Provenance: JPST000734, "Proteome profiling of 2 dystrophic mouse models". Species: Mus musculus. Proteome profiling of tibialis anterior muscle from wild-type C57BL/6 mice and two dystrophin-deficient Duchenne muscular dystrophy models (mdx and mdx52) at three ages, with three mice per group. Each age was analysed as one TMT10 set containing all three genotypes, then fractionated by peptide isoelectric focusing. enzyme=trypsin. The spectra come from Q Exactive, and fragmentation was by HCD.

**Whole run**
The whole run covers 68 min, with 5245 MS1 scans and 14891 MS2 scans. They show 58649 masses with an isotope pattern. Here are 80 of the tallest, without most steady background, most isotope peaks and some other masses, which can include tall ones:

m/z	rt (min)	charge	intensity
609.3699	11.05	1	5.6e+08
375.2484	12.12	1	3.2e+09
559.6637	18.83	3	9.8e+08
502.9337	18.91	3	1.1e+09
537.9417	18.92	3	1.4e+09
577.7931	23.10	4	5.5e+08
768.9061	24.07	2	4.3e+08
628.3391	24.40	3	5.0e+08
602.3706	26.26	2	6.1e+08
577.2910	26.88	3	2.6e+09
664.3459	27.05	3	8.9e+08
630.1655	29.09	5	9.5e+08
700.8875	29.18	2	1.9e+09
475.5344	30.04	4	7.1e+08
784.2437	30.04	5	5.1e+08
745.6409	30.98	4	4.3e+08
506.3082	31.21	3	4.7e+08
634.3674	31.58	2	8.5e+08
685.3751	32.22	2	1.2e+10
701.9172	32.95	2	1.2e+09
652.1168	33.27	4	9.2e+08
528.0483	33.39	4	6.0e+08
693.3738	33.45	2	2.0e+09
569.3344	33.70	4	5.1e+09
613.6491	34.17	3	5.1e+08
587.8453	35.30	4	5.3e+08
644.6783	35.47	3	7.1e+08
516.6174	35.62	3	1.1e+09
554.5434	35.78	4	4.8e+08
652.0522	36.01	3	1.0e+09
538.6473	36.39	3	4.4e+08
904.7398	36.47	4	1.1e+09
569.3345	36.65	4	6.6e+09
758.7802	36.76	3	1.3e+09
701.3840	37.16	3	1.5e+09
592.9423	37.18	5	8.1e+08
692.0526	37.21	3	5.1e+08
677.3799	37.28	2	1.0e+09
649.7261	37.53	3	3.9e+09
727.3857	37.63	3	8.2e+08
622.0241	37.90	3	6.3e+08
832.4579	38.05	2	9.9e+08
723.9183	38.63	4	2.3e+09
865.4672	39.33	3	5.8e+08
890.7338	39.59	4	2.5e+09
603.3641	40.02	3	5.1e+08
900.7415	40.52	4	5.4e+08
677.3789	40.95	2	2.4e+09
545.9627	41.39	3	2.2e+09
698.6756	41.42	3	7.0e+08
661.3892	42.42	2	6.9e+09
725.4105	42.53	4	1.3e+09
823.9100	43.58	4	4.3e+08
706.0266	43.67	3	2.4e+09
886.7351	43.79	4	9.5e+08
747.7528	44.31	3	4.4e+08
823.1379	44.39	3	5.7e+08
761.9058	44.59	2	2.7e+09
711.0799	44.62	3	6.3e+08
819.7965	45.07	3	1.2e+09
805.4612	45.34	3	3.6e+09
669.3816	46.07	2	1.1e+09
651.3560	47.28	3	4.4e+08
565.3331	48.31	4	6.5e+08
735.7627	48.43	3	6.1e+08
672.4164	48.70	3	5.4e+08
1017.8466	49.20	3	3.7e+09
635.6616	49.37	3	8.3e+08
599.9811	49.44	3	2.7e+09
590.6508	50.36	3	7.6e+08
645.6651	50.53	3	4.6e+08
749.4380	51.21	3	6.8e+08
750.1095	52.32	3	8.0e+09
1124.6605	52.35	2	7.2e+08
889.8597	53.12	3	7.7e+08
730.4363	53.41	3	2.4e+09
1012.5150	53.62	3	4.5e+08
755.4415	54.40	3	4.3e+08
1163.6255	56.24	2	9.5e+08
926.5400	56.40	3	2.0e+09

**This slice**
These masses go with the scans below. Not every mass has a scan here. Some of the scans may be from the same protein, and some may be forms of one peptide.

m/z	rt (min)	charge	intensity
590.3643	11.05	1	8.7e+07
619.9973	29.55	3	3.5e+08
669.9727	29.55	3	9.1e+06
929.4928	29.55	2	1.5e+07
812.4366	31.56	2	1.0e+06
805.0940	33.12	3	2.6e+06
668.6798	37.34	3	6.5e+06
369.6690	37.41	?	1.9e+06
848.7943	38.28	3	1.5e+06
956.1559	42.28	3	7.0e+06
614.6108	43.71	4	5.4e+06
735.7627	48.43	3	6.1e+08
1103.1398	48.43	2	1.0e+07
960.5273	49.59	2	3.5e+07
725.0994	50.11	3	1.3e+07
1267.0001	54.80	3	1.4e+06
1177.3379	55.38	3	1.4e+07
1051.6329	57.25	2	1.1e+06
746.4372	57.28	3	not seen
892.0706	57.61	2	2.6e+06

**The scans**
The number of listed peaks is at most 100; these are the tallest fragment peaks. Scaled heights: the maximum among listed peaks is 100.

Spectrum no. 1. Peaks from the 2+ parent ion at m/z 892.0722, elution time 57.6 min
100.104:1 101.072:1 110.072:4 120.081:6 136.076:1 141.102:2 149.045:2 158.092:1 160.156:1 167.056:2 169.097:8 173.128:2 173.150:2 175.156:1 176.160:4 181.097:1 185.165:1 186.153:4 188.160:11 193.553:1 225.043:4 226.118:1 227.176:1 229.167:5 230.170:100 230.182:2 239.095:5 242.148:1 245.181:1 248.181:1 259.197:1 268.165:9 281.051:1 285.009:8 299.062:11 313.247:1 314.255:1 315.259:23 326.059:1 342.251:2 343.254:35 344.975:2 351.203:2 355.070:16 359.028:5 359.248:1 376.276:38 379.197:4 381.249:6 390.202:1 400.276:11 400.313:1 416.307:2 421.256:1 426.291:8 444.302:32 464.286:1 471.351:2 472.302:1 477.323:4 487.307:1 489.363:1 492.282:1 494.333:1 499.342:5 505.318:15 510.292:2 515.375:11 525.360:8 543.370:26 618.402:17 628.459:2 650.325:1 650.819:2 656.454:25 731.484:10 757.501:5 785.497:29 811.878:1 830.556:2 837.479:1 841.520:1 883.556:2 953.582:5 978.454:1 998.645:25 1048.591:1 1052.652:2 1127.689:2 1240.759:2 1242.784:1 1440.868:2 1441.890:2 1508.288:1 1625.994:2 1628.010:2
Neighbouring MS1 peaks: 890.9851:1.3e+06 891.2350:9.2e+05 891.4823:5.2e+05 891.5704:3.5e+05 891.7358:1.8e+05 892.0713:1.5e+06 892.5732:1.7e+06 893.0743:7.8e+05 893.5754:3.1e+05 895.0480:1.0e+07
Peptide matches:
* [TMT6plex]-LTVLEPAVIIEK[TMT6plex] (confidence 0.99)
Protein: Titin (Ttn, A2ASS6)
Fragment ions: 141.102 (PA-CO internal), 169.097 (PA internal), 227.176 (II internal), 230.170 (tag ion), 268.165 (PAV internal), 315.259 (a1), 343.254 (b1), 359.248 (y1-NH3), 376.276 (y1), 381.249 (PAVI internal), 416.307 (a2), 426.291 (b2-H2O), 444.302 (b2), 487.307 (y2-H2O), 494.333 (PAVII internal), 505.318 (y2), 515.375 (a3), 525.360 (b3-H2O), 543.370 (b3), 618.402 (y3), 628.459 (a4), 656.454 (b4), 731.484 (y4), 757.501 (a5), 785.497 (b5), 830.556 (y5), 883.556 (precursor-NH3++), 953.582 (b7), 998.645 (y7), 1052.652 (b8), 1127.689 (y8)

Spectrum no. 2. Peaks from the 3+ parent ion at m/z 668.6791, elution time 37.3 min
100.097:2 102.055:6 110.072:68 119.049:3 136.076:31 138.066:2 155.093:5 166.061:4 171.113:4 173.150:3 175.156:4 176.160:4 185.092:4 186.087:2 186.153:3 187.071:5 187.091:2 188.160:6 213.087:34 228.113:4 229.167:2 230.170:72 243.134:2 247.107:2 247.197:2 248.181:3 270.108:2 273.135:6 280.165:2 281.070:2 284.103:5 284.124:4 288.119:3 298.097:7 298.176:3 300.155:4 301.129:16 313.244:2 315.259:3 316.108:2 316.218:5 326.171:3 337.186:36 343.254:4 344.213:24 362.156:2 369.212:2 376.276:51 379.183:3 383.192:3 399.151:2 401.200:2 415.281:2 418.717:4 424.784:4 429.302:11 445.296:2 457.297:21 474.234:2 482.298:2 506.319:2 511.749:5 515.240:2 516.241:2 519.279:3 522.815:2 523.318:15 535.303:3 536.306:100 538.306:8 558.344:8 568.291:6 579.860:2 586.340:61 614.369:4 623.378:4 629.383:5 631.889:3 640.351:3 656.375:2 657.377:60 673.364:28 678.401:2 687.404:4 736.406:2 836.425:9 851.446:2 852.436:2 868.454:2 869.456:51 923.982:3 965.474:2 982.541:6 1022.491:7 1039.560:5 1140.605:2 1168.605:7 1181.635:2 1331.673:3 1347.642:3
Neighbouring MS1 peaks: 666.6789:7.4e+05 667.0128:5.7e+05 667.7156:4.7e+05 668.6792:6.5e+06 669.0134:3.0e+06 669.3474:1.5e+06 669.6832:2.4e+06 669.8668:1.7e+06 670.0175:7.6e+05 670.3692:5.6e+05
Peptide matches:
* [TMT6plex]-NLEAPDIGEYHC[Carbamidomethyl]K[TMT6plex] (confidence 0.99)
Protein: Titin (Ttn, A2ASS6)
Fragment ions: 102.055 (imm(E)), 110.072 (imm(H)), 136.076 (imm(Y)), 171.113 (IG internal), 185.092 (PD-CO internal), 187.071 (GE internal), 213.087 (PD internal), 230.170 (tag ion), 243.134 (LE internal), 273.135 (YH-CO internal), 284.124 (APD internal), 298.097 (HC[Carbamidomethyl] internal), 300.155 (IGE internal), 301.129 (YH internal), 316.218 (a1), 326.171 (PDI internal), 337.186 (y3++), 344.213 (b1), 376.276 (y1), 383.192 (PDIG internal), 418.717 (y4++), 429.302 (a2), 457.297 (b2), 474.234 (y5-H2O++), 511.749 (y6++), 519.279 (y2-NH3), 536.306 (y2), 558.344 (a3), 568.291 (y7++), 586.340 (b3), 629.383 (a4), 640.351 (b4-NH3), 657.377 (b4), 673.364 (y3), 836.425 (y4), 851.446 (b6-H2O), 852.436 (b6-NH3), 869.456 (b6), 965.474 (y5), 982.541 (b7), 1022.491 (y6), 1039.560 (b8), 1140.605 (a9), 1168.605 (b9), 1331.673 (b10)

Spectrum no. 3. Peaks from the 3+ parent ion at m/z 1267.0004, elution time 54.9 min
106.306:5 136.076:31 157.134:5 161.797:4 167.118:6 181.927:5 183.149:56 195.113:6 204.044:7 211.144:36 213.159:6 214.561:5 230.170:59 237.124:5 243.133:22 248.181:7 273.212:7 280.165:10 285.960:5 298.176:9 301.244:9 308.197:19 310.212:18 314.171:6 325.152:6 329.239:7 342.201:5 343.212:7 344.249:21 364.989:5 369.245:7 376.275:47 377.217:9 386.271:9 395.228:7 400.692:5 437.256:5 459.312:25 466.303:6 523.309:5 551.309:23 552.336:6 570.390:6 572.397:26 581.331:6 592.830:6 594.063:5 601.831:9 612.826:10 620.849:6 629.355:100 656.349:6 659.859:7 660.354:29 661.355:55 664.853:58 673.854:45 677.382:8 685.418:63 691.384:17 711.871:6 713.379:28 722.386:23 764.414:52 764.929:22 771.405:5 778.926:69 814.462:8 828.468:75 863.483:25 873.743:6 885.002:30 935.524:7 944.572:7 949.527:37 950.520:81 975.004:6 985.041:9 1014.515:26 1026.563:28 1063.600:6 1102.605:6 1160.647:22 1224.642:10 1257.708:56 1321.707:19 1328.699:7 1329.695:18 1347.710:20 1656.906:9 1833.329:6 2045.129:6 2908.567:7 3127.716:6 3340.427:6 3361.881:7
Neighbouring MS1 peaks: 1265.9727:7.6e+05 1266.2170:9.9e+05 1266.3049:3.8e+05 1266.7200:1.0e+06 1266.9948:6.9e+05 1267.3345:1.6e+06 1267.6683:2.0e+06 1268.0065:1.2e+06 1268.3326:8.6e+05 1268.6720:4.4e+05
Peptide matches:
* [TMT6plex]-RLADTSVETGSPIVLEATYSGTPPISVSW[Dioxidation]M[Oxidation]K[TMT6plex] (confidence 0.80)
Protein: Titin (Ttn, A2ASS6), if the peptide is right
Fragment ions: 136.076 (imm(Y)), 167.118 (PP-CO internal), 183.149 (PI-CO internal), 195.113 (PP internal), 211.144 (PI internal), 213.159 (IV internal), 230.170 (tag ion), 243.133 (LE internal), 280.165 (SPI-H2O internal), 298.176 (SPI internal), 308.197 (PPI internal), 310.212 (PIV internal), 314.171 (LEA internal), 342.201 (VLE internal), 343.212 (b4++), 376.275 (y1), 386.271 (b1), 395.228 (PPIS internal), 437.256 (b6++), 459.312 (y2-CH4SO), 523.309 (y2), 551.309 (b8++), 552.336 (PIVLE internal), 570.390 (b3), 581.331 (PPISVS internal), 592.830 (b9-H2O++), 601.831 (b9++), 612.826 (y8++), 629.355 (y9-CH4SO++), 661.355 (y9++), 664.853 (b11-H2O++), 673.854 (b11++), 677.382 (y3-CH4SO), 685.418 (b4), 711.871 (y10++), 713.379 (b12-H2O++), 722.386 (b12++), 764.414 (y4-CH4SO), 778.926 (b13++), 828.468 (b14++), 863.483 (y5-CH4SO), 885.002 (b15++), 949.527 (b16++), 985.041 (b17++), 1014.515 (y6), 1026.563 (b18-H2O++), 1063.600 (y7-CH4SO), 1160.647 (y8-CH4SO), 1224.642 (y8), 1257.708 (y9-CH4SO), 1321.707 (y9), 1328.699 (b11-H2O), 1329.695 (b11-NH3)

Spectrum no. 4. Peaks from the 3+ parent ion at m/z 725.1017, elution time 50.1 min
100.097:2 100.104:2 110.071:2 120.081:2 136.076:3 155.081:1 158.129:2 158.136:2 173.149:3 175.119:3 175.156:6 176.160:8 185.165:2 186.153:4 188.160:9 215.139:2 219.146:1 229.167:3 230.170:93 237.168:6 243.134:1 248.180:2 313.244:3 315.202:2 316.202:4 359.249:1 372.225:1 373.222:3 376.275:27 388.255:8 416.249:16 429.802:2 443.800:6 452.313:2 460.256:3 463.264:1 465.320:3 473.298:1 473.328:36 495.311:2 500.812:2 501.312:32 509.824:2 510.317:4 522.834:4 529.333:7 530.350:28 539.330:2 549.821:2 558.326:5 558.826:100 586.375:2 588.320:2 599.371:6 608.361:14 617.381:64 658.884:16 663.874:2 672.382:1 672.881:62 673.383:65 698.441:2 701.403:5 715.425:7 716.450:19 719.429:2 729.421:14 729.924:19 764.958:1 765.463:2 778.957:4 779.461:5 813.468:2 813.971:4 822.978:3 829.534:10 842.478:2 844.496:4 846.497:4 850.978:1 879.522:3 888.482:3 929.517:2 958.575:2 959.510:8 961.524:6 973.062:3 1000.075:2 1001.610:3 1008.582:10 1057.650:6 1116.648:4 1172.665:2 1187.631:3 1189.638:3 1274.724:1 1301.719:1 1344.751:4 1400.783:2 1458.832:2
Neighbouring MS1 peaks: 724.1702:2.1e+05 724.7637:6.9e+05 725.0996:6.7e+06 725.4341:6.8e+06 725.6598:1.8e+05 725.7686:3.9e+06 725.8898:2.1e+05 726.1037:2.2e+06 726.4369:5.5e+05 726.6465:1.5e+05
Peptide matches:
* [TMT6plex]-WLK[TMT6plex]DDVELVSGPK[TMT6plex] (confidence 0.99)
Protein: Titin (Ttn, A2ASS6)
Fragment ions: 155.081 (GP internal), 215.139 (EL-CO internal), 230.170 (tag ion), 237.168 (y2++), 243.134 (EL internal), 359.249 (y1-NH3), 376.275 (y1), 388.255 (a1), 416.249 (b1), 443.800 (b3++), 473.328 (y2), 501.312 (b4++), 529.333 (b2), 530.350 (y3), 549.821 (b5-H2O++), 558.826 (b5++), 586.375 (LK[TMT6plex]D internal), 588.320 (K[TMT6plex]DD internal), 599.371 (y4-H2O), 608.361 (b6++), 617.381 (y4), 663.874 (b7-H2O++), 672.881 (b7++), 673.383 (b7++ isotope), 698.441 (y5-H2O), 701.403 (LK[TMT6plex]DD internal), 716.450 (y5), 719.429 (precursor-NH3+++), 729.421 (b8++), 729.924 (b8++ isotope), 778.957 (b9++), 779.461 (b9++ isotope), 813.468 (b10-H2O++), 813.971 (b10-H2O++ isotope), 822.978 (y11++), 829.534 (y6), 842.478 (b11-NH3++), 850.978 (b11++), 879.522 (y12++), 958.575 (y7), 1001.610 (b4), 1057.650 (y8), 1116.648 (b5), 1172.665 (y9), 1344.751 (b7)

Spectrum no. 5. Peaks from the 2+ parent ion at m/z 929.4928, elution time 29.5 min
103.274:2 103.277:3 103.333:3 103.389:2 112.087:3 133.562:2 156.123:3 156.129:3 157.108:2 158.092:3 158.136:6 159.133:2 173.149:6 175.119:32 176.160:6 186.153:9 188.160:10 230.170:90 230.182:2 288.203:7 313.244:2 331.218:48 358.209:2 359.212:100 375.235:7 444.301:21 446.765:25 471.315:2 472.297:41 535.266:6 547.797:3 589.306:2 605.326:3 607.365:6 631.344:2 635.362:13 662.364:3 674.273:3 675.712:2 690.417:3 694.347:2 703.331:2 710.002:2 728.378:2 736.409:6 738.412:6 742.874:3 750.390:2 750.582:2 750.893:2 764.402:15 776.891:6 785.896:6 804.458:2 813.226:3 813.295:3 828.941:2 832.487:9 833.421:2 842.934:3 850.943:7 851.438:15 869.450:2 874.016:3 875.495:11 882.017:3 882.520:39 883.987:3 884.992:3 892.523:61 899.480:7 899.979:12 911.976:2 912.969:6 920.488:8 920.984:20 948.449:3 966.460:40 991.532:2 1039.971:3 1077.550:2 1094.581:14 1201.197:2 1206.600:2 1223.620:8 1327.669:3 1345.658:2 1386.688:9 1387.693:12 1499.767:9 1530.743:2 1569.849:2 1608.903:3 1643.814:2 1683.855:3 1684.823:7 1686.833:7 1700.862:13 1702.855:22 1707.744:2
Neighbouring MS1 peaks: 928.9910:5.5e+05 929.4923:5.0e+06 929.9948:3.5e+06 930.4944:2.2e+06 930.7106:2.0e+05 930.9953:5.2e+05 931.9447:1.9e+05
Peptide matches:
* [TMT6plex]-EIYESDK[TMT6plex]C[Carbamidomethyl]SIR (confidence 0.99)
Protein: Titin (Ttn, A2ASS6)
Fragment ions: 112.087 (imm(R-NH3)), 157.108 (y1-H2O), 158.092 (y1-NH3), 175.119 (y1), 230.170 (tag ion), 288.203 (y2), 331.218 (a1), 358.209 (y3-NH3), 359.212 (b1), 375.235 (y3), 444.301 (a2), 446.765 (y5++), 472.297 (b2), 535.266 (y4), 547.797 (y7++), 605.326 (K[TMT6plex]C[Carbamidomethyl]S internal), 607.365 (a3), 635.362 (b3), 662.364 (b7++), 736.409 (a4), 750.390 (y10++), 750.893 (y10++ isotope), 764.402 (b4), 776.891 (b9-H2O++), 785.896 (b9++), 833.421 (b5-H2O), 851.438 (b5), 875.495 (y5-NH3), 892.523 (y5), 920.488 (precursor-H2O++), 920.984 (precursor-NH3++), 948.449 (b6-H2O), 966.460 (b6), 1077.550 (y7-NH3), 1094.581 (y7), 1206.600 (y8-NH3), 1223.620 (y8), 1386.688 (y9), 1387.693 (y9 isotope), 1499.767 (y10), 1683.855 (b10)

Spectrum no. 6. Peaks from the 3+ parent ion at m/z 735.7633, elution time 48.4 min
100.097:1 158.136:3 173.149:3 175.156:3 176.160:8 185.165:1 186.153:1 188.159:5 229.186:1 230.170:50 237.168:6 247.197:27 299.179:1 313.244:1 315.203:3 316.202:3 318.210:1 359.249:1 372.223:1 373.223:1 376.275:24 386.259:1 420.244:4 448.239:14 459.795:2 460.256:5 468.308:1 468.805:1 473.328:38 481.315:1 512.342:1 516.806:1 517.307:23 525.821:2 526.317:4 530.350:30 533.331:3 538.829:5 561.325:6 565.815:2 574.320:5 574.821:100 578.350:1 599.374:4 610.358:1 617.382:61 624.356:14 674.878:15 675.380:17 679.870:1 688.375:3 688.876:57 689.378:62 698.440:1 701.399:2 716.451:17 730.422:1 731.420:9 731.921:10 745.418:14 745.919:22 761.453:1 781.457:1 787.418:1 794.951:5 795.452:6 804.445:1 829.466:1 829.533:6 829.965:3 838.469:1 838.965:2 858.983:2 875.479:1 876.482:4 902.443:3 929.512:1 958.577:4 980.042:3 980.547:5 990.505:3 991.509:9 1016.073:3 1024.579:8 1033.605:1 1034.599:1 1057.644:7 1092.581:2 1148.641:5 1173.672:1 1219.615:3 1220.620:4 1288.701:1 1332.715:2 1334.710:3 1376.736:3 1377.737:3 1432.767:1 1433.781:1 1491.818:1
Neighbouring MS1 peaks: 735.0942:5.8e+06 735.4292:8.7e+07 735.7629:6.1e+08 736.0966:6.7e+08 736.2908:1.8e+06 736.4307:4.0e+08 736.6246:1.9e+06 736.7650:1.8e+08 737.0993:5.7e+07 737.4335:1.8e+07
Compared with scan 4, the neutral mass is about 31.98 Da heavier. Shared peaks include scan 4's y2, y2++, y3, y4, y5, y6, y7 and y8. Shifted by that mass, divided by the ion's charge: scan 4's b1 to 448.239, b2 to 561.325, b3++ to 459.795, b4 to 1033.605, b4++ to 517.307.
Peptide matches:
* [TMT6plex]-W[Dioxidation]LK[TMT6plex]DDVELVSGPK[TMT6plex] (confidence 0.90)
Protein: Titin (Ttn, A2ASS6)
Fragment ions: 230.170 (tag ion), 237.168 (y2++), 359.249 (y1-NH3), 376.275 (y1), 420.244 (a1), 448.239 (b1), 459.795 (b3++), 473.328 (y2), 512.342 (y3-H2O), 517.307 (b4++), 530.350 (y3), 533.331 (a2), 561.325 (b2), 565.815 (b5-H2O++), 574.821 (b5++), 599.374 (y4-H2O), 617.382 (y4), 624.356 (b6++), 679.870 (b7-H2O++), 688.876 (b7++), 689.378 (b7++ isotope), 698.440 (y5-H2O), 701.399 (LK[TMT6plex]DD internal), 716.451 (y5), 745.418 (b8++), 745.919 (b8++ isotope), 794.951 (b9++), 795.452 (b9++ isotope), 829.466 (b10-H2O++), 829.533 (y6), 838.469 (b10++), 838.965 (b10++ isotope), 958.577 (y7), 1033.605 (b4), 1057.644 (y8), 1148.641 (b5), 1376.736 (b7), 1377.737 (b7 isotope)

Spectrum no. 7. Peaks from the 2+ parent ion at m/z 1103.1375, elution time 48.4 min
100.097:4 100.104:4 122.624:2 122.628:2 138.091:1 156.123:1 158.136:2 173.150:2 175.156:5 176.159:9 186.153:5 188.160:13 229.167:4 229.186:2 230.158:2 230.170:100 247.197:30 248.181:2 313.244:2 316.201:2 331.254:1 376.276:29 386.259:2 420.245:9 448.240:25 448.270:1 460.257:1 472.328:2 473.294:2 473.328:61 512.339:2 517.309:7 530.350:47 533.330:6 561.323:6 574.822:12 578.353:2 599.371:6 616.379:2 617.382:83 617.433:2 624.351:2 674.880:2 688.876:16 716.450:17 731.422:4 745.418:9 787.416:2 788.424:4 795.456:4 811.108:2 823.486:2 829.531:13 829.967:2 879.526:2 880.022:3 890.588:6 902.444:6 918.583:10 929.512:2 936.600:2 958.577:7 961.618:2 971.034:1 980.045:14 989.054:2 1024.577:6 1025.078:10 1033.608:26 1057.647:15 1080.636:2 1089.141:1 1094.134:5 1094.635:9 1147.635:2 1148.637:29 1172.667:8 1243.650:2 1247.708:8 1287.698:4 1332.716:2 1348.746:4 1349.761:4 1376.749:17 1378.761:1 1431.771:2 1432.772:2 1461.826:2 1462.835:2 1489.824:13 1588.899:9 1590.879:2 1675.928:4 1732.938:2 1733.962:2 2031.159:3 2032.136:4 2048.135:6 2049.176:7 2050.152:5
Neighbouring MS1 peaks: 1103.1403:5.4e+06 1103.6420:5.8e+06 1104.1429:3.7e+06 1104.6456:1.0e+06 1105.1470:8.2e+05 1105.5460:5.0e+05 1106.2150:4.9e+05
Same neutral mass as scan 6, in a different charge state and at about the same time. Recurring here: that scan's y1, y2, y3, y4, y5, y6, y7 and y8.
Peptide matches:
* [TMT6plex]-W[Dioxidation]LK[TMT6plex]DDVELVSGPK[TMT6plex] (confidence 0.90)
Protein: Titin (Ttn, A2ASS6)
Fragment ions: 230.170 (tag ion), 376.276 (y1), 420.245 (a1), 448.240 (b1), 473.294 (K[TMT6plex]D internal), 473.328 (y2), 512.339 (y3-H2O), 530.350 (y3), 533.330 (a2), 561.323 (b2), 599.371 (y4-H2O), 617.382 (y4), 624.351 (b6++), 688.876 (b7++), 716.450 (y5), 745.418 (b8++), 829.531 (y6), 879.526 (y12++), 880.022 (y12++ isotope), 890.588 (a3), 918.583 (b3), 958.577 (y7), 1033.608 (b4), 1057.647 (y8), 1094.134 (precursor-H2O++), 1094.635 (precursor-NH3++), 1148.637 (b5), 1172.667 (y9), 1247.708 (b6), 1287.698 (y10), 1348.746 (a7), 1349.761 (a7 isotope), 1376.749 (b7), 1461.826 (a8), 1462.835 (a8 isotope), 1489.824 (b8), 1588.899 (b9), 1675.928 (b10), 1732.938 (b11)

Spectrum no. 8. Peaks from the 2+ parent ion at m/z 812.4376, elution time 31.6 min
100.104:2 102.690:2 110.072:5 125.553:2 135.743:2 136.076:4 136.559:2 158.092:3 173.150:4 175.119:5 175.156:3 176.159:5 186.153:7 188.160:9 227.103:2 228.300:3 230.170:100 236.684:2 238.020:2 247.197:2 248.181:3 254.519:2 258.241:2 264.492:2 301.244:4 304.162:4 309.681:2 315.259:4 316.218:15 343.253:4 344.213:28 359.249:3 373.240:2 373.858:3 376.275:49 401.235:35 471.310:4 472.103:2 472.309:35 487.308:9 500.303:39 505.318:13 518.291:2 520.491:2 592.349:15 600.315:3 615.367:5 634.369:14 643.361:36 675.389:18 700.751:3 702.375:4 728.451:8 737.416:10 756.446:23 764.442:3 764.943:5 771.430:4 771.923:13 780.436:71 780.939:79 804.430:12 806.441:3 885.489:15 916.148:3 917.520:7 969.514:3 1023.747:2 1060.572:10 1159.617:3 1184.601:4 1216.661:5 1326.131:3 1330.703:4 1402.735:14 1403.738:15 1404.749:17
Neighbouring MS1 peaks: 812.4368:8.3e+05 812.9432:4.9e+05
Peptide matches:
* [TMT6plex]-NGVE[Methyl]IEM[Oxidation]SEK[TMT6plex] (confidence 0.90)
Protein: Titin (Ttn, A2ASS6)
Fragment ions: 230.170 (tag ion), 316.218 (a1), 344.213 (b1), 359.249 (y1-NH3), 373.240 (a2), 376.275 (y1), 401.235 (b2), 472.309 (a3), 487.308 (y2-H2O), 500.303 (b3), 505.318 (y2), 592.349 (y3), 615.367 (a4), 643.361 (b4), 675.389 (y4-CH4SO), 728.451 (a5), 756.446 (b5), 780.436 (precursor-CH4SO++), 780.939 (precursor-CH4SO++ isotope), 804.430 (y5-CH4SO), 885.489 (b6), 917.520 (y6-CH4SO), 1060.572 (y7-CH4SO), 1184.601 (b9-CH4SO), 1216.661 (y9-CH4SO)

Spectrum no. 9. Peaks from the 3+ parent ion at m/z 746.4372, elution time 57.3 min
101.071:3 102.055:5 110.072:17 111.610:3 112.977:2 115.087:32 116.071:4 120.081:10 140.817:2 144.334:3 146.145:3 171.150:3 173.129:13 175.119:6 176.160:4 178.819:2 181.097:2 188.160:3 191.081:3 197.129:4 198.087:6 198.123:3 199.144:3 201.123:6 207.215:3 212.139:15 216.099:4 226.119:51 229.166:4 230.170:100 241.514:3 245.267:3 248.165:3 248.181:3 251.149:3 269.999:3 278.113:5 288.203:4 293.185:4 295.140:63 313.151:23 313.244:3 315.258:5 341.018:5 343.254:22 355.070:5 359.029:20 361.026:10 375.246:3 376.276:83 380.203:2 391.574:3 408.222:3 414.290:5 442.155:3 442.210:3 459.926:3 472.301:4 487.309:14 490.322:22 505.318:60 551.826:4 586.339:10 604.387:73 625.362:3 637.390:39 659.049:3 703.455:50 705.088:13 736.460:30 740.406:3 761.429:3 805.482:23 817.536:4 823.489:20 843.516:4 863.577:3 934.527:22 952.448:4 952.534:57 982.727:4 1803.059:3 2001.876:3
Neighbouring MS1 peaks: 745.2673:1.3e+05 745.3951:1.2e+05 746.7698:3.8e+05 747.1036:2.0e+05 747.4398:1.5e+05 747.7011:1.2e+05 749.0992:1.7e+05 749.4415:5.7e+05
Peptide matches:
* [TMT6plex]-LFFVSEPQ[Deamidated]SIRVVEK[TMT6plex] (confidence 0.75)
* [TMT6plex]-LFFVSEPQSIRVVEK[TMT6plex] selected as M+1 (confidence 0.10)
Protein: Titin (Ttn, A2ASS6)
Fragment ions, assuming the first: 102.055 (imm(E)), 120.081 (imm(F)), 171.150 (VV-CO internal), 173.129 (SI-CO internal), 199.144 (VV internal), 201.123 (SI internal), 230.170 (tag ion), 315.258 (a1), 343.254 (b1), 376.276 (y1), 487.309 (y2-H2O), 490.322 (b2), 505.318 (y2), 604.387 (y3), 637.390 (b3), 703.455 (y4), 736.460 (b4), 805.482 (b5-H2O), 823.489 (b5), 934.527 (b6-H2O), 952.534 (b6)

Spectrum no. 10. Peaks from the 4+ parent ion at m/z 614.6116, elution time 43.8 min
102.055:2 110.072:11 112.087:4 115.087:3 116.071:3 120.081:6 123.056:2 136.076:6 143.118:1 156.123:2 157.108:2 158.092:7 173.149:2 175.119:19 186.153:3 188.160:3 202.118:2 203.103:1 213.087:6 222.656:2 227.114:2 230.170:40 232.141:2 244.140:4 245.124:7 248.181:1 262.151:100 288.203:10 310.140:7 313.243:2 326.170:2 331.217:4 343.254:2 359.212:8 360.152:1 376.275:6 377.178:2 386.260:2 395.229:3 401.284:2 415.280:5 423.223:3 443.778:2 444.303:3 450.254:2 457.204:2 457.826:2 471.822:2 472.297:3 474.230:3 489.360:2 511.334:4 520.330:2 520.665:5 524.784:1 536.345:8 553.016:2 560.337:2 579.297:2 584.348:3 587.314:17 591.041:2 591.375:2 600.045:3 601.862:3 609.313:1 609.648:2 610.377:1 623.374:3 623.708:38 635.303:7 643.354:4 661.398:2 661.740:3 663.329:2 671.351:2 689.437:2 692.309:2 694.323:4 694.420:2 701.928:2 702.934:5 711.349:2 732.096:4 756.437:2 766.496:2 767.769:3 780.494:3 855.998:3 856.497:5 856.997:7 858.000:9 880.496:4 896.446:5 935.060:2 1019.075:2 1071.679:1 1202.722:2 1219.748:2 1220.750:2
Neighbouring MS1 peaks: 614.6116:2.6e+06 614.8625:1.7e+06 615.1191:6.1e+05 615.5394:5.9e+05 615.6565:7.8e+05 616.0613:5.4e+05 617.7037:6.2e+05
Peptide matches:
* [TMT6plex]-EIK[TMT6plex]LEMK[TMT6plex]PPDIPDSR (confidence 0.99)
Protein: Titin (Ttn, A2ASS6)
Fragment ions: 102.055 (imm(E)), 112.087 (imm(R-NH3)), 157.108 (y1-H2O), 158.092 (y1-NH3), 175.119 (y1), 213.087 (PD internal), 230.170 (tag ion), 244.140 (y2-H2O), 245.124 (y2-NH3), 262.151 (y2), 310.140 (PPD internal), 326.170 (PDI internal), 331.217 (a1), 359.212 (b1), 360.152 (y3-NH3), 377.178 (y3), 415.280 (b3++), 423.223 (PPDI internal), 444.303 (a2), 457.204 (y4-NH3), 471.822 (b4++), 472.297 (b2), 474.230 (y4), 520.665 (b7+++), 536.345 (b5++), 553.016 (b8+++), 587.314 (y5), 601.862 (b6++), 623.708 (b10+++), 635.303 (PPDIPD internal), 661.398 (b11+++), 732.096 (b13+++), 780.494 (b7++), 896.446 (y8), 935.060 (b10++), 1071.679 (b5), 1202.722 (b6)

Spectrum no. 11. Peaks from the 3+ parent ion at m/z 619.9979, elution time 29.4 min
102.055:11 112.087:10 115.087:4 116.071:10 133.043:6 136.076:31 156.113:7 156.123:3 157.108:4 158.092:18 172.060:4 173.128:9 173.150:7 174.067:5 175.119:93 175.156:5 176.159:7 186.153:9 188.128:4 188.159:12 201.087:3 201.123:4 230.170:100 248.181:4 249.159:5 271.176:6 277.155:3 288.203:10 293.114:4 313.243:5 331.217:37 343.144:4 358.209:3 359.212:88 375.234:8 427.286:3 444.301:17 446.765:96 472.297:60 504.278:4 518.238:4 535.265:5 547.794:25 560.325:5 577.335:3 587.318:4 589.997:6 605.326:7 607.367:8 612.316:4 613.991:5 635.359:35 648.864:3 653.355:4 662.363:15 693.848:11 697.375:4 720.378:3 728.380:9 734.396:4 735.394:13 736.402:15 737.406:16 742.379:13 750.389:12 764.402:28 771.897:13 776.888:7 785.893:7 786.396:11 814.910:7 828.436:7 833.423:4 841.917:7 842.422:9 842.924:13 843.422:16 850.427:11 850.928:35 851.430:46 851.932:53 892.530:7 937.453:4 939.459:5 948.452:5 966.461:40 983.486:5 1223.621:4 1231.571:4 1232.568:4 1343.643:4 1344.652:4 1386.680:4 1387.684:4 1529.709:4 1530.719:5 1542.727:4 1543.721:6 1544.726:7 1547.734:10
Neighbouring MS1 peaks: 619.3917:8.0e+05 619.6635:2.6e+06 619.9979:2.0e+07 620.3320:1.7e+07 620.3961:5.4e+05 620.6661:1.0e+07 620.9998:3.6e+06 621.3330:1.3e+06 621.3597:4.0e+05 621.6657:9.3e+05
Same neutral mass as scan 5, in a different charge state and at about the same time. Recurring here: that scan's y3, y4, y5, y5++, y7++, y8, y9 and y10++.
Peptide matches:
* [TMT6plex]-EIYESDK[TMT6plex]C[Carbamidomethyl]SIR (confidence 0.99)
Protein: Titin (Ttn, A2ASS6)
Fragment ions: 102.055 (imm(E)), 112.087 (imm(R-NH3)), 133.043 (imm(C(cam))), 136.076 (imm(Y)), 157.108 (y1-H2O), 158.092 (y1-NH3), 173.128 (SI-CO internal), 175.119 (y1), 201.123 (SI internal), 230.170 (tag ion), 249.159 (IY-CO internal), 271.176 (y2-NH3), 277.155 (IY internal), 288.203 (y2), 293.114 (YE internal), 331.217 (a1), 358.209 (y3-NH3), 359.212 (b1), 375.234 (y3), 444.301 (a2), 446.765 (y5++), 472.297 (b2), 504.278 (y6++), 518.238 (y4-NH3), 535.265 (y4), 547.794 (y7++), 560.325 (SDK[TMT6plex] internal), 587.318 (K[TMT6plex]C[Carbamidomethyl]S-H2O internal), 605.326 (K[TMT6plex]C[Carbamidomethyl]S internal), 607.367 (a3), 612.316 (y8++), 613.991 (precursor-H2O+++), 635.359 (b3), 653.355 (b7-H2O++), 662.363 (b7++), 693.848 (y9++), 736.402 (a4), 742.379 (b8++), 750.389 (y10++), 764.402 (b4), 776.888 (b9-H2O++), 785.893 (b9++), 786.396 (b9++ isotope), 833.423 (b5-H2O), 851.430 (b5), 892.530 (y5), 948.452 (b6-H2O), 966.461 (b6), 1223.621 (y8), 1386.680 (y9), 1387.684 (y9 isotope)

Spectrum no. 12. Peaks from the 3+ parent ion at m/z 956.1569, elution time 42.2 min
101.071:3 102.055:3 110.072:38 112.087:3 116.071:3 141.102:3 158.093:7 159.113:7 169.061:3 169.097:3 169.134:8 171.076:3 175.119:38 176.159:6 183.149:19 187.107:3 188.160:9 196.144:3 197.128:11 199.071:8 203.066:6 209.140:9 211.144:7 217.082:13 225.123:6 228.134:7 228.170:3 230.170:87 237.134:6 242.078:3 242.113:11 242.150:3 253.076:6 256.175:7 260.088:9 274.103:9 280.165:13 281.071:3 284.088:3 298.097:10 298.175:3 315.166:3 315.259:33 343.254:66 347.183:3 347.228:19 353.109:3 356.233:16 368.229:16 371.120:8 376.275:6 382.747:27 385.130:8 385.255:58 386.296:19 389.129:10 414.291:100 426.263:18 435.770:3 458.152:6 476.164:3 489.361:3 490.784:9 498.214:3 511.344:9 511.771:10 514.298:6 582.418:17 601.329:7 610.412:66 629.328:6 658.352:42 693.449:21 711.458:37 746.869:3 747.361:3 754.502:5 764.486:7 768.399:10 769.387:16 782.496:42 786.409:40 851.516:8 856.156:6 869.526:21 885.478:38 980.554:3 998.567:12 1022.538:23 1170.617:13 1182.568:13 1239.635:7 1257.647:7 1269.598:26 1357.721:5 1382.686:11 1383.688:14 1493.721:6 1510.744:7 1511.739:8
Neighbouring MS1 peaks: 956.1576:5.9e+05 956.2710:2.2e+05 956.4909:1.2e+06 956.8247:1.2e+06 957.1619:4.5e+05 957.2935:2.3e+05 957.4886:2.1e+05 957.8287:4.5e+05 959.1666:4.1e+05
Peptide matches:
* [TMT6plex]-LAPVTASEGDSVQLSC[Carbamidomethyl]HVQGSEPIR (confidence 0.99)
Protein: Titin (Ttn, A2ASS6)
Fragment ions: 101.071 (imm(Q)), 102.055 (imm(E)), 110.072 (imm(H)), 112.087 (imm(R-NH3)), 141.102 (AP-CO internal), 158.093 (y1-NH3), 159.113 (SV-CO internal), 169.097 (AP internal), 169.134 (PV-CO internal), 175.119 (y1), 183.149 (PI-CO internal), 187.107 (SV internal), 197.128 (PV internal), 199.071 (SE-H2O internal), 203.066 (DS internal), 209.140 (HV-CO internal), 211.144 (PI internal), 217.082 (SE internal), 228.134 (VQ internal), 230.170 (tag ion), 237.134 (HV internal), 242.078 (GDS-H2O internal), 242.150 (QL internal), 260.088 (GDS internal), 274.103 (SEG internal), 280.165 (PVT-H2O internal), 298.097 (C[Carbamidomethyl]H internal), 298.175 (PVT internal), 315.166 (SVQ internal), 315.259 (a1), 343.254 (b1), 368.229 (y3-NH3), 385.130 (SC[Carbamidomethyl]H internal), 385.255 (y3), 386.296 (a2), 389.129 (SEGD internal), 414.291 (b2), 498.214 (LSC[Carbamidomethyl]H internal), 511.344 (b3), 511.771 (y9++), 514.298 (y4), 582.418 (a4), 601.329 (y5), 610.412 (b4), 658.352 (y6), 693.449 (b5-H2O), 711.458 (b5), 746.869 (y13-H2O++), 747.361 (y13-NH3++), 754.502 (a6), 764.486 (b6-H2O), 768.399 (y7-H2O), 769.387 (y7-NH3), 782.496 (b6), 786.409 (y7), 851.516 (b7-H2O), 869.526 (b7), 885.478 (y8), 980.554 (b8-H2O), 998.567 (b8), 1022.538 (y9), 1170.617 (b10), 1182.568 (y10), 1239.635 (b11-H2O), 1257.647 (b11), 1269.598 (y11), 1382.686 (y12), 1383.688 (y12 isotope), 1493.721 (y13-NH3), 1510.744 (y13), 1511.739 (y13 isotope)

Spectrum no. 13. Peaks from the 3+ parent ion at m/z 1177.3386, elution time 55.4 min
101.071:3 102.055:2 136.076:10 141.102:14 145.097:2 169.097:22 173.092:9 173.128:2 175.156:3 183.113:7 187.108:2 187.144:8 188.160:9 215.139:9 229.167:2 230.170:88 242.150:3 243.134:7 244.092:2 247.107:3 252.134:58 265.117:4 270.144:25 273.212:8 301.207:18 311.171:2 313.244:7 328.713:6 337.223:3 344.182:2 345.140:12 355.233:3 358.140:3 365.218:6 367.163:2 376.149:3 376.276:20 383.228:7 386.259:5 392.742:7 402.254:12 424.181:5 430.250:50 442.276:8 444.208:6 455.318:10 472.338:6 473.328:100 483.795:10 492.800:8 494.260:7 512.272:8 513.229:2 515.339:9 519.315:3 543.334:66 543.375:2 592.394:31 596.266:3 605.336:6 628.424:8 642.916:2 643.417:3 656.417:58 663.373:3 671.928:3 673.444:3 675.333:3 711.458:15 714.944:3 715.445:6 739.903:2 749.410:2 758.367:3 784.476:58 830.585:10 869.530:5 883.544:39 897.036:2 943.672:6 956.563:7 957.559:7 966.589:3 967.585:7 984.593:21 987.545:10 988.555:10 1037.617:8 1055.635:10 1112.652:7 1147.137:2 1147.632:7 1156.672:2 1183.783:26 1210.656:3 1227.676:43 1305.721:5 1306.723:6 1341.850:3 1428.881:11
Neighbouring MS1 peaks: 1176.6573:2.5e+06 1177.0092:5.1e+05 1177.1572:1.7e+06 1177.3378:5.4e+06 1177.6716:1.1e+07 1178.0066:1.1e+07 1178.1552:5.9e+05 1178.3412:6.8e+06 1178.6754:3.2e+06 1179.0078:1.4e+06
Peptide matches:
* [TMT6plex]-AELIQVTAGDPATLEYTVSGTPE[Methyl]LK[TMT6plex]PK[TMT6plex] (confidence 0.90)
Protein: Titin (Ttn, A2ASS6)
Fragment ions: 101.071 (imm(Q)), 102.055 (imm(E)), 136.076 (imm(Y)), 141.102 (PA-CO internal), 145.097 (TA-CO internal), 169.097 (PA internal), 173.092 (TA internal), 187.108 (VS internal), 187.144 (TL-CO internal), 215.139 (TL internal), 230.170 (tag ion), 242.150 (IQ internal), 243.134 (EL internal), 244.092 (AGD internal), 247.107 (YT-H2O internal), 252.134 (PAT-H2O internal), 265.117 (YT internal), 270.144 (PAT internal), 273.212 (a1), 301.207 (b1), 344.182 (TLE internal), 345.140 (TAGD internal), 355.233 (LIQ internal), 376.276 (y1), 383.228 (PATL internal), 402.254 (a2), 430.250 (b2), 455.318 (y2-H2O), 472.338 (y4++), 473.328 (y2), 512.272 (PATLE internal), 515.339 (a3), 543.334 (b3), 592.394 (y6++), 628.424 (a4), 642.916 (y7++), 643.417 (y7++ isotope), 656.417 (b4), 675.333 (PATLEY internal), 711.458 (PE[Methyl]LK[TMT6plex] internal), 714.944 (y9++), 784.476 (b5), 830.585 (y3), 883.544 (b6), 943.672 (y4), 966.589 (b7-H2O), 984.593 (b7), 1037.617 (b8-H2O), 1055.635 (b8), 1112.652 (b9), 1183.783 (y6), 1210.656 (b10-NH3), 1227.676 (b10), 1306.723 (b11-H2O), 1341.850 (y8), 1428.881 (y9)

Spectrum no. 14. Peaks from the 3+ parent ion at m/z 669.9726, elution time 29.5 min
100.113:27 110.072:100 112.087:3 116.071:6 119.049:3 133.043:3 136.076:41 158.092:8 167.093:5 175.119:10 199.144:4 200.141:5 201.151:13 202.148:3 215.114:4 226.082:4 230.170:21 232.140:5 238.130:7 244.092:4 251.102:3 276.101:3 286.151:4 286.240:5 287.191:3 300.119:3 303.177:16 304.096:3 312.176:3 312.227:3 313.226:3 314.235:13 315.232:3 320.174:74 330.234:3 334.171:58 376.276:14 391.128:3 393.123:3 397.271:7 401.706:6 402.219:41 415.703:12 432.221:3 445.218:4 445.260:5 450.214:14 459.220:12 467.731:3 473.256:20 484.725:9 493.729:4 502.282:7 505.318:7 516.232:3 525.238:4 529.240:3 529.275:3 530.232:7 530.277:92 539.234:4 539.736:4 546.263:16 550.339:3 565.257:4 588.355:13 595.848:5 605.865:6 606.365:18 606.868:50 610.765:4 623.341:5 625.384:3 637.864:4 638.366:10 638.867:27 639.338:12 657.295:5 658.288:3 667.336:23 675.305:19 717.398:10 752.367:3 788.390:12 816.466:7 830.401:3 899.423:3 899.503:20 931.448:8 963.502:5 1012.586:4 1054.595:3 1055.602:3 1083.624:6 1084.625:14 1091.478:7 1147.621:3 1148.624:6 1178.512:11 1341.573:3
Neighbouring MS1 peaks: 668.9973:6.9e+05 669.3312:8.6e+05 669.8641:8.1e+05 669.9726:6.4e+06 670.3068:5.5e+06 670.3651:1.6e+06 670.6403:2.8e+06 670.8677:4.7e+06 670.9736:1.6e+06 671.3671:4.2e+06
Peptide matches:
* [TMT6plex]-GDAGHYSC[Carbamidomethyl]E[Methyl]IENEAGR (confidence 0.90)
Protein: Titin (Ttn, A2ASS6)
Fragment ions: 110.072 (imm(H)), 112.087 (imm(R-NH3)), 133.043 (imm(C(cam))), 136.076 (imm(Y)), 158.092 (y1-NH3), 175.119 (y1), 215.114 (y2-NH3), 226.082 (EN-H2O internal), 230.170 (tag ion), 232.140 (y2), 244.092 (EN internal), 251.102 (YS internal), 276.101 (C[Carbamidomethyl]E[Methyl]-CO internal), 286.151 (y3-NH3), 287.191 (b1), 303.177 (y3), 304.096 (C[Carbamidomethyl]E[Methyl] internal), 334.171 (b5++), 391.128 (SC[Carbamidomethyl]E[Methyl] internal), 402.219 (b2), 415.703 (b6++), 432.221 (y4), 445.260 (a3), 450.214 (b7-H2O++), 459.220 (b7++), 473.256 (b3), 502.282 (a4), 529.240 (y5-NH3), 530.232 (b8-H2O++), 530.277 (b4), 539.234 (b8++), 539.736 (b8++ isotope), 546.263 (y5), 610.765 (b9++), 639.338 (a5), 657.295 (y6-H2O), 667.336 (b5), 675.305 (y6), 788.390 (y7), 830.401 (b6), 899.423 (b7-H2O), 931.448 (y8), 1091.478 (y9), 1178.512 (y10), 1341.573 (y11)

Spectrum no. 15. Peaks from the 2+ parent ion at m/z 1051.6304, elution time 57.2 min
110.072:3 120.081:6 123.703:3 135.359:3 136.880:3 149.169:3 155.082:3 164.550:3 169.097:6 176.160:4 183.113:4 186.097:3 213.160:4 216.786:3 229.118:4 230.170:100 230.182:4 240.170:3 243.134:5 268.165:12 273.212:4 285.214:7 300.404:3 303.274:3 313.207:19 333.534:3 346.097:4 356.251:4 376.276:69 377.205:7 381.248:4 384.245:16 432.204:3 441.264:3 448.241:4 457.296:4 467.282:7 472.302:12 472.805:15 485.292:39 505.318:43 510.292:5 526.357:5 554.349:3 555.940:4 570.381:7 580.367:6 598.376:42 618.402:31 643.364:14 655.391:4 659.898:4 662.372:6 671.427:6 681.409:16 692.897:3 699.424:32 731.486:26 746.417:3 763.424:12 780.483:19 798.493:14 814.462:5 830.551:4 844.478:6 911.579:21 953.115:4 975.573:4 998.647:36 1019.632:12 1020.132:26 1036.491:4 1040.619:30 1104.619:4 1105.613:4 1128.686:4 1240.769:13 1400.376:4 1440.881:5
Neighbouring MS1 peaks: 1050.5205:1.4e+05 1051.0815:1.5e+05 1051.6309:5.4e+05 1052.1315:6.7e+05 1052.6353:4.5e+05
Against scan 1, this peptide measures about 319.12 Da heavier. The peaks in common include that scan's y1, y2, y3, y4, y5 and y7. Shifted by that mass: scan 1's b1 to 662.372 (b4 here), b2 to 763.424 (b5 here), b4 to 975.573 (b7 here), b5 to 1104.619 (b8 here).
Peptide matches:
* [TMT6plex]-M[Oxidation]ATLTVLEPAVIIEK[TMT6plex] (confidence 0.99)
Protein: Titin (Ttn, A2ASS6)
Fragment ions: 230.170 (tag ion), 268.165 (PAV internal), 376.276 (y1), 377.205 (b1), 381.248 (PAVI internal), 384.245 (b2-CH4SO), 448.241 (b2), 485.292 (b3-CH4SO), 505.318 (y2), 598.376 (b4-CH4SO), 618.402 (y3), 662.372 (b4), 699.424 (b5-CH4SO), 731.486 (y4), 763.424 (b5), 798.493 (b6-CH4SO), 830.551 (y5), 844.478 (b6-H2O), 911.579 (b7-CH4SO), 975.573 (b7), 998.647 (y7), 1019.632 (precursor-CH4SO++), 1020.132 (precursor-CH4SO++ isotope), 1040.619 (b8-CH4SO), 1104.619 (b8), 1105.613 (b8 isotope), 1240.769 (y9), 1440.881 (y11)

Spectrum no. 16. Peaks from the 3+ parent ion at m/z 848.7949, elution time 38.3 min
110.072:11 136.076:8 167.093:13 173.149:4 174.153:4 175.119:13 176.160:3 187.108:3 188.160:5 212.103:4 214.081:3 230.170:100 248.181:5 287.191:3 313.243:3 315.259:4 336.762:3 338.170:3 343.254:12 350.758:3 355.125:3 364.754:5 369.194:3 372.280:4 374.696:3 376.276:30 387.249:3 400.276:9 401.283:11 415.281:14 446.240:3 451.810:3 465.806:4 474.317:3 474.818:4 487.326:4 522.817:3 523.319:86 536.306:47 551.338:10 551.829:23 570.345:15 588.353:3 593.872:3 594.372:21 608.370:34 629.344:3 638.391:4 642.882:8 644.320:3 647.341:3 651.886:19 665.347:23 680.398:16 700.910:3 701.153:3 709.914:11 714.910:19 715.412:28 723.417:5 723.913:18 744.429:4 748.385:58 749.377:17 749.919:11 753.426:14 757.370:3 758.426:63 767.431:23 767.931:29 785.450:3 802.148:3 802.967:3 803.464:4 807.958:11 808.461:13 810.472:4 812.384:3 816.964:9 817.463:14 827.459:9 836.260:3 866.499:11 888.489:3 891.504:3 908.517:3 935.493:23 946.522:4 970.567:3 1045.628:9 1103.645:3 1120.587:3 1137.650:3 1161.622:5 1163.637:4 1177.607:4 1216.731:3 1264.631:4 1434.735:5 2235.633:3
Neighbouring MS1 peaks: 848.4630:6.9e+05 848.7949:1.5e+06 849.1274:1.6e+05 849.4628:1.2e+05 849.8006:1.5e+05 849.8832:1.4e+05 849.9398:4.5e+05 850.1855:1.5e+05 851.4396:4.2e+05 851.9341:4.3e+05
Peptide matches:
* [TMT6plex]-LK[TMT6plex]ETN[Deamidated]GLSGSSVVM[Oxidation]EC[Carbamidomethyl]K[TMT6plex] selected as M+1 (confidence 0.90)
Protein: Titin (Ttn, A2ASS6)
Fragment ions: 187.108 (SV internal), 230.170 (tag ion), 315.259 (a1), 343.254 (b1), 350.758 (b2++), 376.276 (y1), 415.281 (b3++), 465.806 (b4++), 523.319 (b5++), 536.306 (y2), 551.829 (b6++), 570.345 (K[TMT6plex]ET-H2O internal), 588.353 (K[TMT6plex]ET internal), 608.370 (b7++), 642.882 (b8-H2O++), 647.341 (y3-H2O), 651.886 (b8++), 665.347 (y3), 680.398 (b9++), 714.910 (b10-H2O++), 715.412 (b10-H2O++ isotope), 723.913 (b10++), 748.385 (y4-CH4SO), 758.426 (b11-H2O++), 767.431 (b11++), 767.931 (b11++ isotope), 807.958 (b12-H2O++), 808.461 (b12-H2O++ isotope), 812.384 (y4), 816.964 (b12++), 817.463 (b12++ isotope), 866.499 (b13++), 946.522 (y6-CH4SO), 1045.628 (b5), 1120.587 (y8-CH4SO), 1177.607 (y9-CH4SO)

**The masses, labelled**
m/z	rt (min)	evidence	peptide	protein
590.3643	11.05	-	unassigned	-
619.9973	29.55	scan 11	[TMT6plex]-EIYESDK[TMT6plex]C[Carbamidomethyl]SIR	Ttn
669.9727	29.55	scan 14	[TMT6plex]-GDAGHYSC[Carbamidomethyl]E[Methyl]IENEAGR	Ttn
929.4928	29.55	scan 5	[TMT6plex]-EIYESDK[TMT6plex]C[Carbamidomethyl]SIR	Ttn
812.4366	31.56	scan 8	[TMT6plex]-NGVE[Methyl]IEM[Oxidation]SEK[TMT6plex]	Ttn
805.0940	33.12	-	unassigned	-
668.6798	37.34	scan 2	[TMT6plex]-NLEAPDIGEYHC[Carbamidomethyl]K[TMT6plex]	Ttn
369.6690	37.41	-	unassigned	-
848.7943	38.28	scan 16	[TMT6plex]-LK[TMT6plex]ETN[Deamidated]GLSGSSVVM[Oxidation]EC[Carbamidomethyl]K[TMT6plex] selected as M+1	Ttn
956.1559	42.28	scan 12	[TMT6plex]-LAPVTASEGDSVQLSC[Carbamidomethyl]HVQGSEPIR	Ttn
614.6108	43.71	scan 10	[TMT6plex]-EIK[TMT6plex]LEMK[TMT6plex]PPDIPDSR	Ttn
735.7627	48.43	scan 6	[TMT6plex]-W[Dioxidation]LK[TMT6plex]DDVELVSGPK[TMT6plex]	Ttn
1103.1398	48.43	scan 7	[TMT6plex]-W[Dioxidation]LK[TMT6plex]DDVELVSGPK[TMT6plex]	Ttn
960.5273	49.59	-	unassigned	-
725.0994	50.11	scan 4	[TMT6plex]-WLK[TMT6plex]DDVELVSGPK[TMT6plex]	Ttn
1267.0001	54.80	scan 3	[TMT6plex]-RLADTSVETGSPIVLEATYSGTPPISVSW[Dioxidation]M[Oxidation]K[TMT6plex] (uncertain)	Ttn, if the peptide is right
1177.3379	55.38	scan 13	[TMT6plex]-AELIQVTAGDPATLEYTVSGTPE[Methyl]LK[TMT6plex]PK[TMT6plex]	Ttn
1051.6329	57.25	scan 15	[TMT6plex]-M[Oxidation]ATLTVLEPAVIIEK[TMT6plex]	Ttn
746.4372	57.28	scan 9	[TMT6plex]-LFFVSEPQ[Deamidated]SIRVVEK[TMT6plex] (uncertain)	Ttn
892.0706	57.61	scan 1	[TMT6plex]-LTVLEPAVIIEK[TMT6plex]	Ttn

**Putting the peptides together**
- Scans 1, 2, 4, 5, 6, 7, 8, 9, 10, 11, 12, 13, 14, 15 and 16: 12 peptides of Titin (Ttn, A2ASS6). These scans cover residues 2923-2932, 4383-4393, 4911-4937, 6251-6263, 6583-6597, 6939-6954, 7407-7419, 8576-8592, 9240-9264, 9342-9356 and 9815-9829 of its 35213 residues. Scan 3 may belong here too.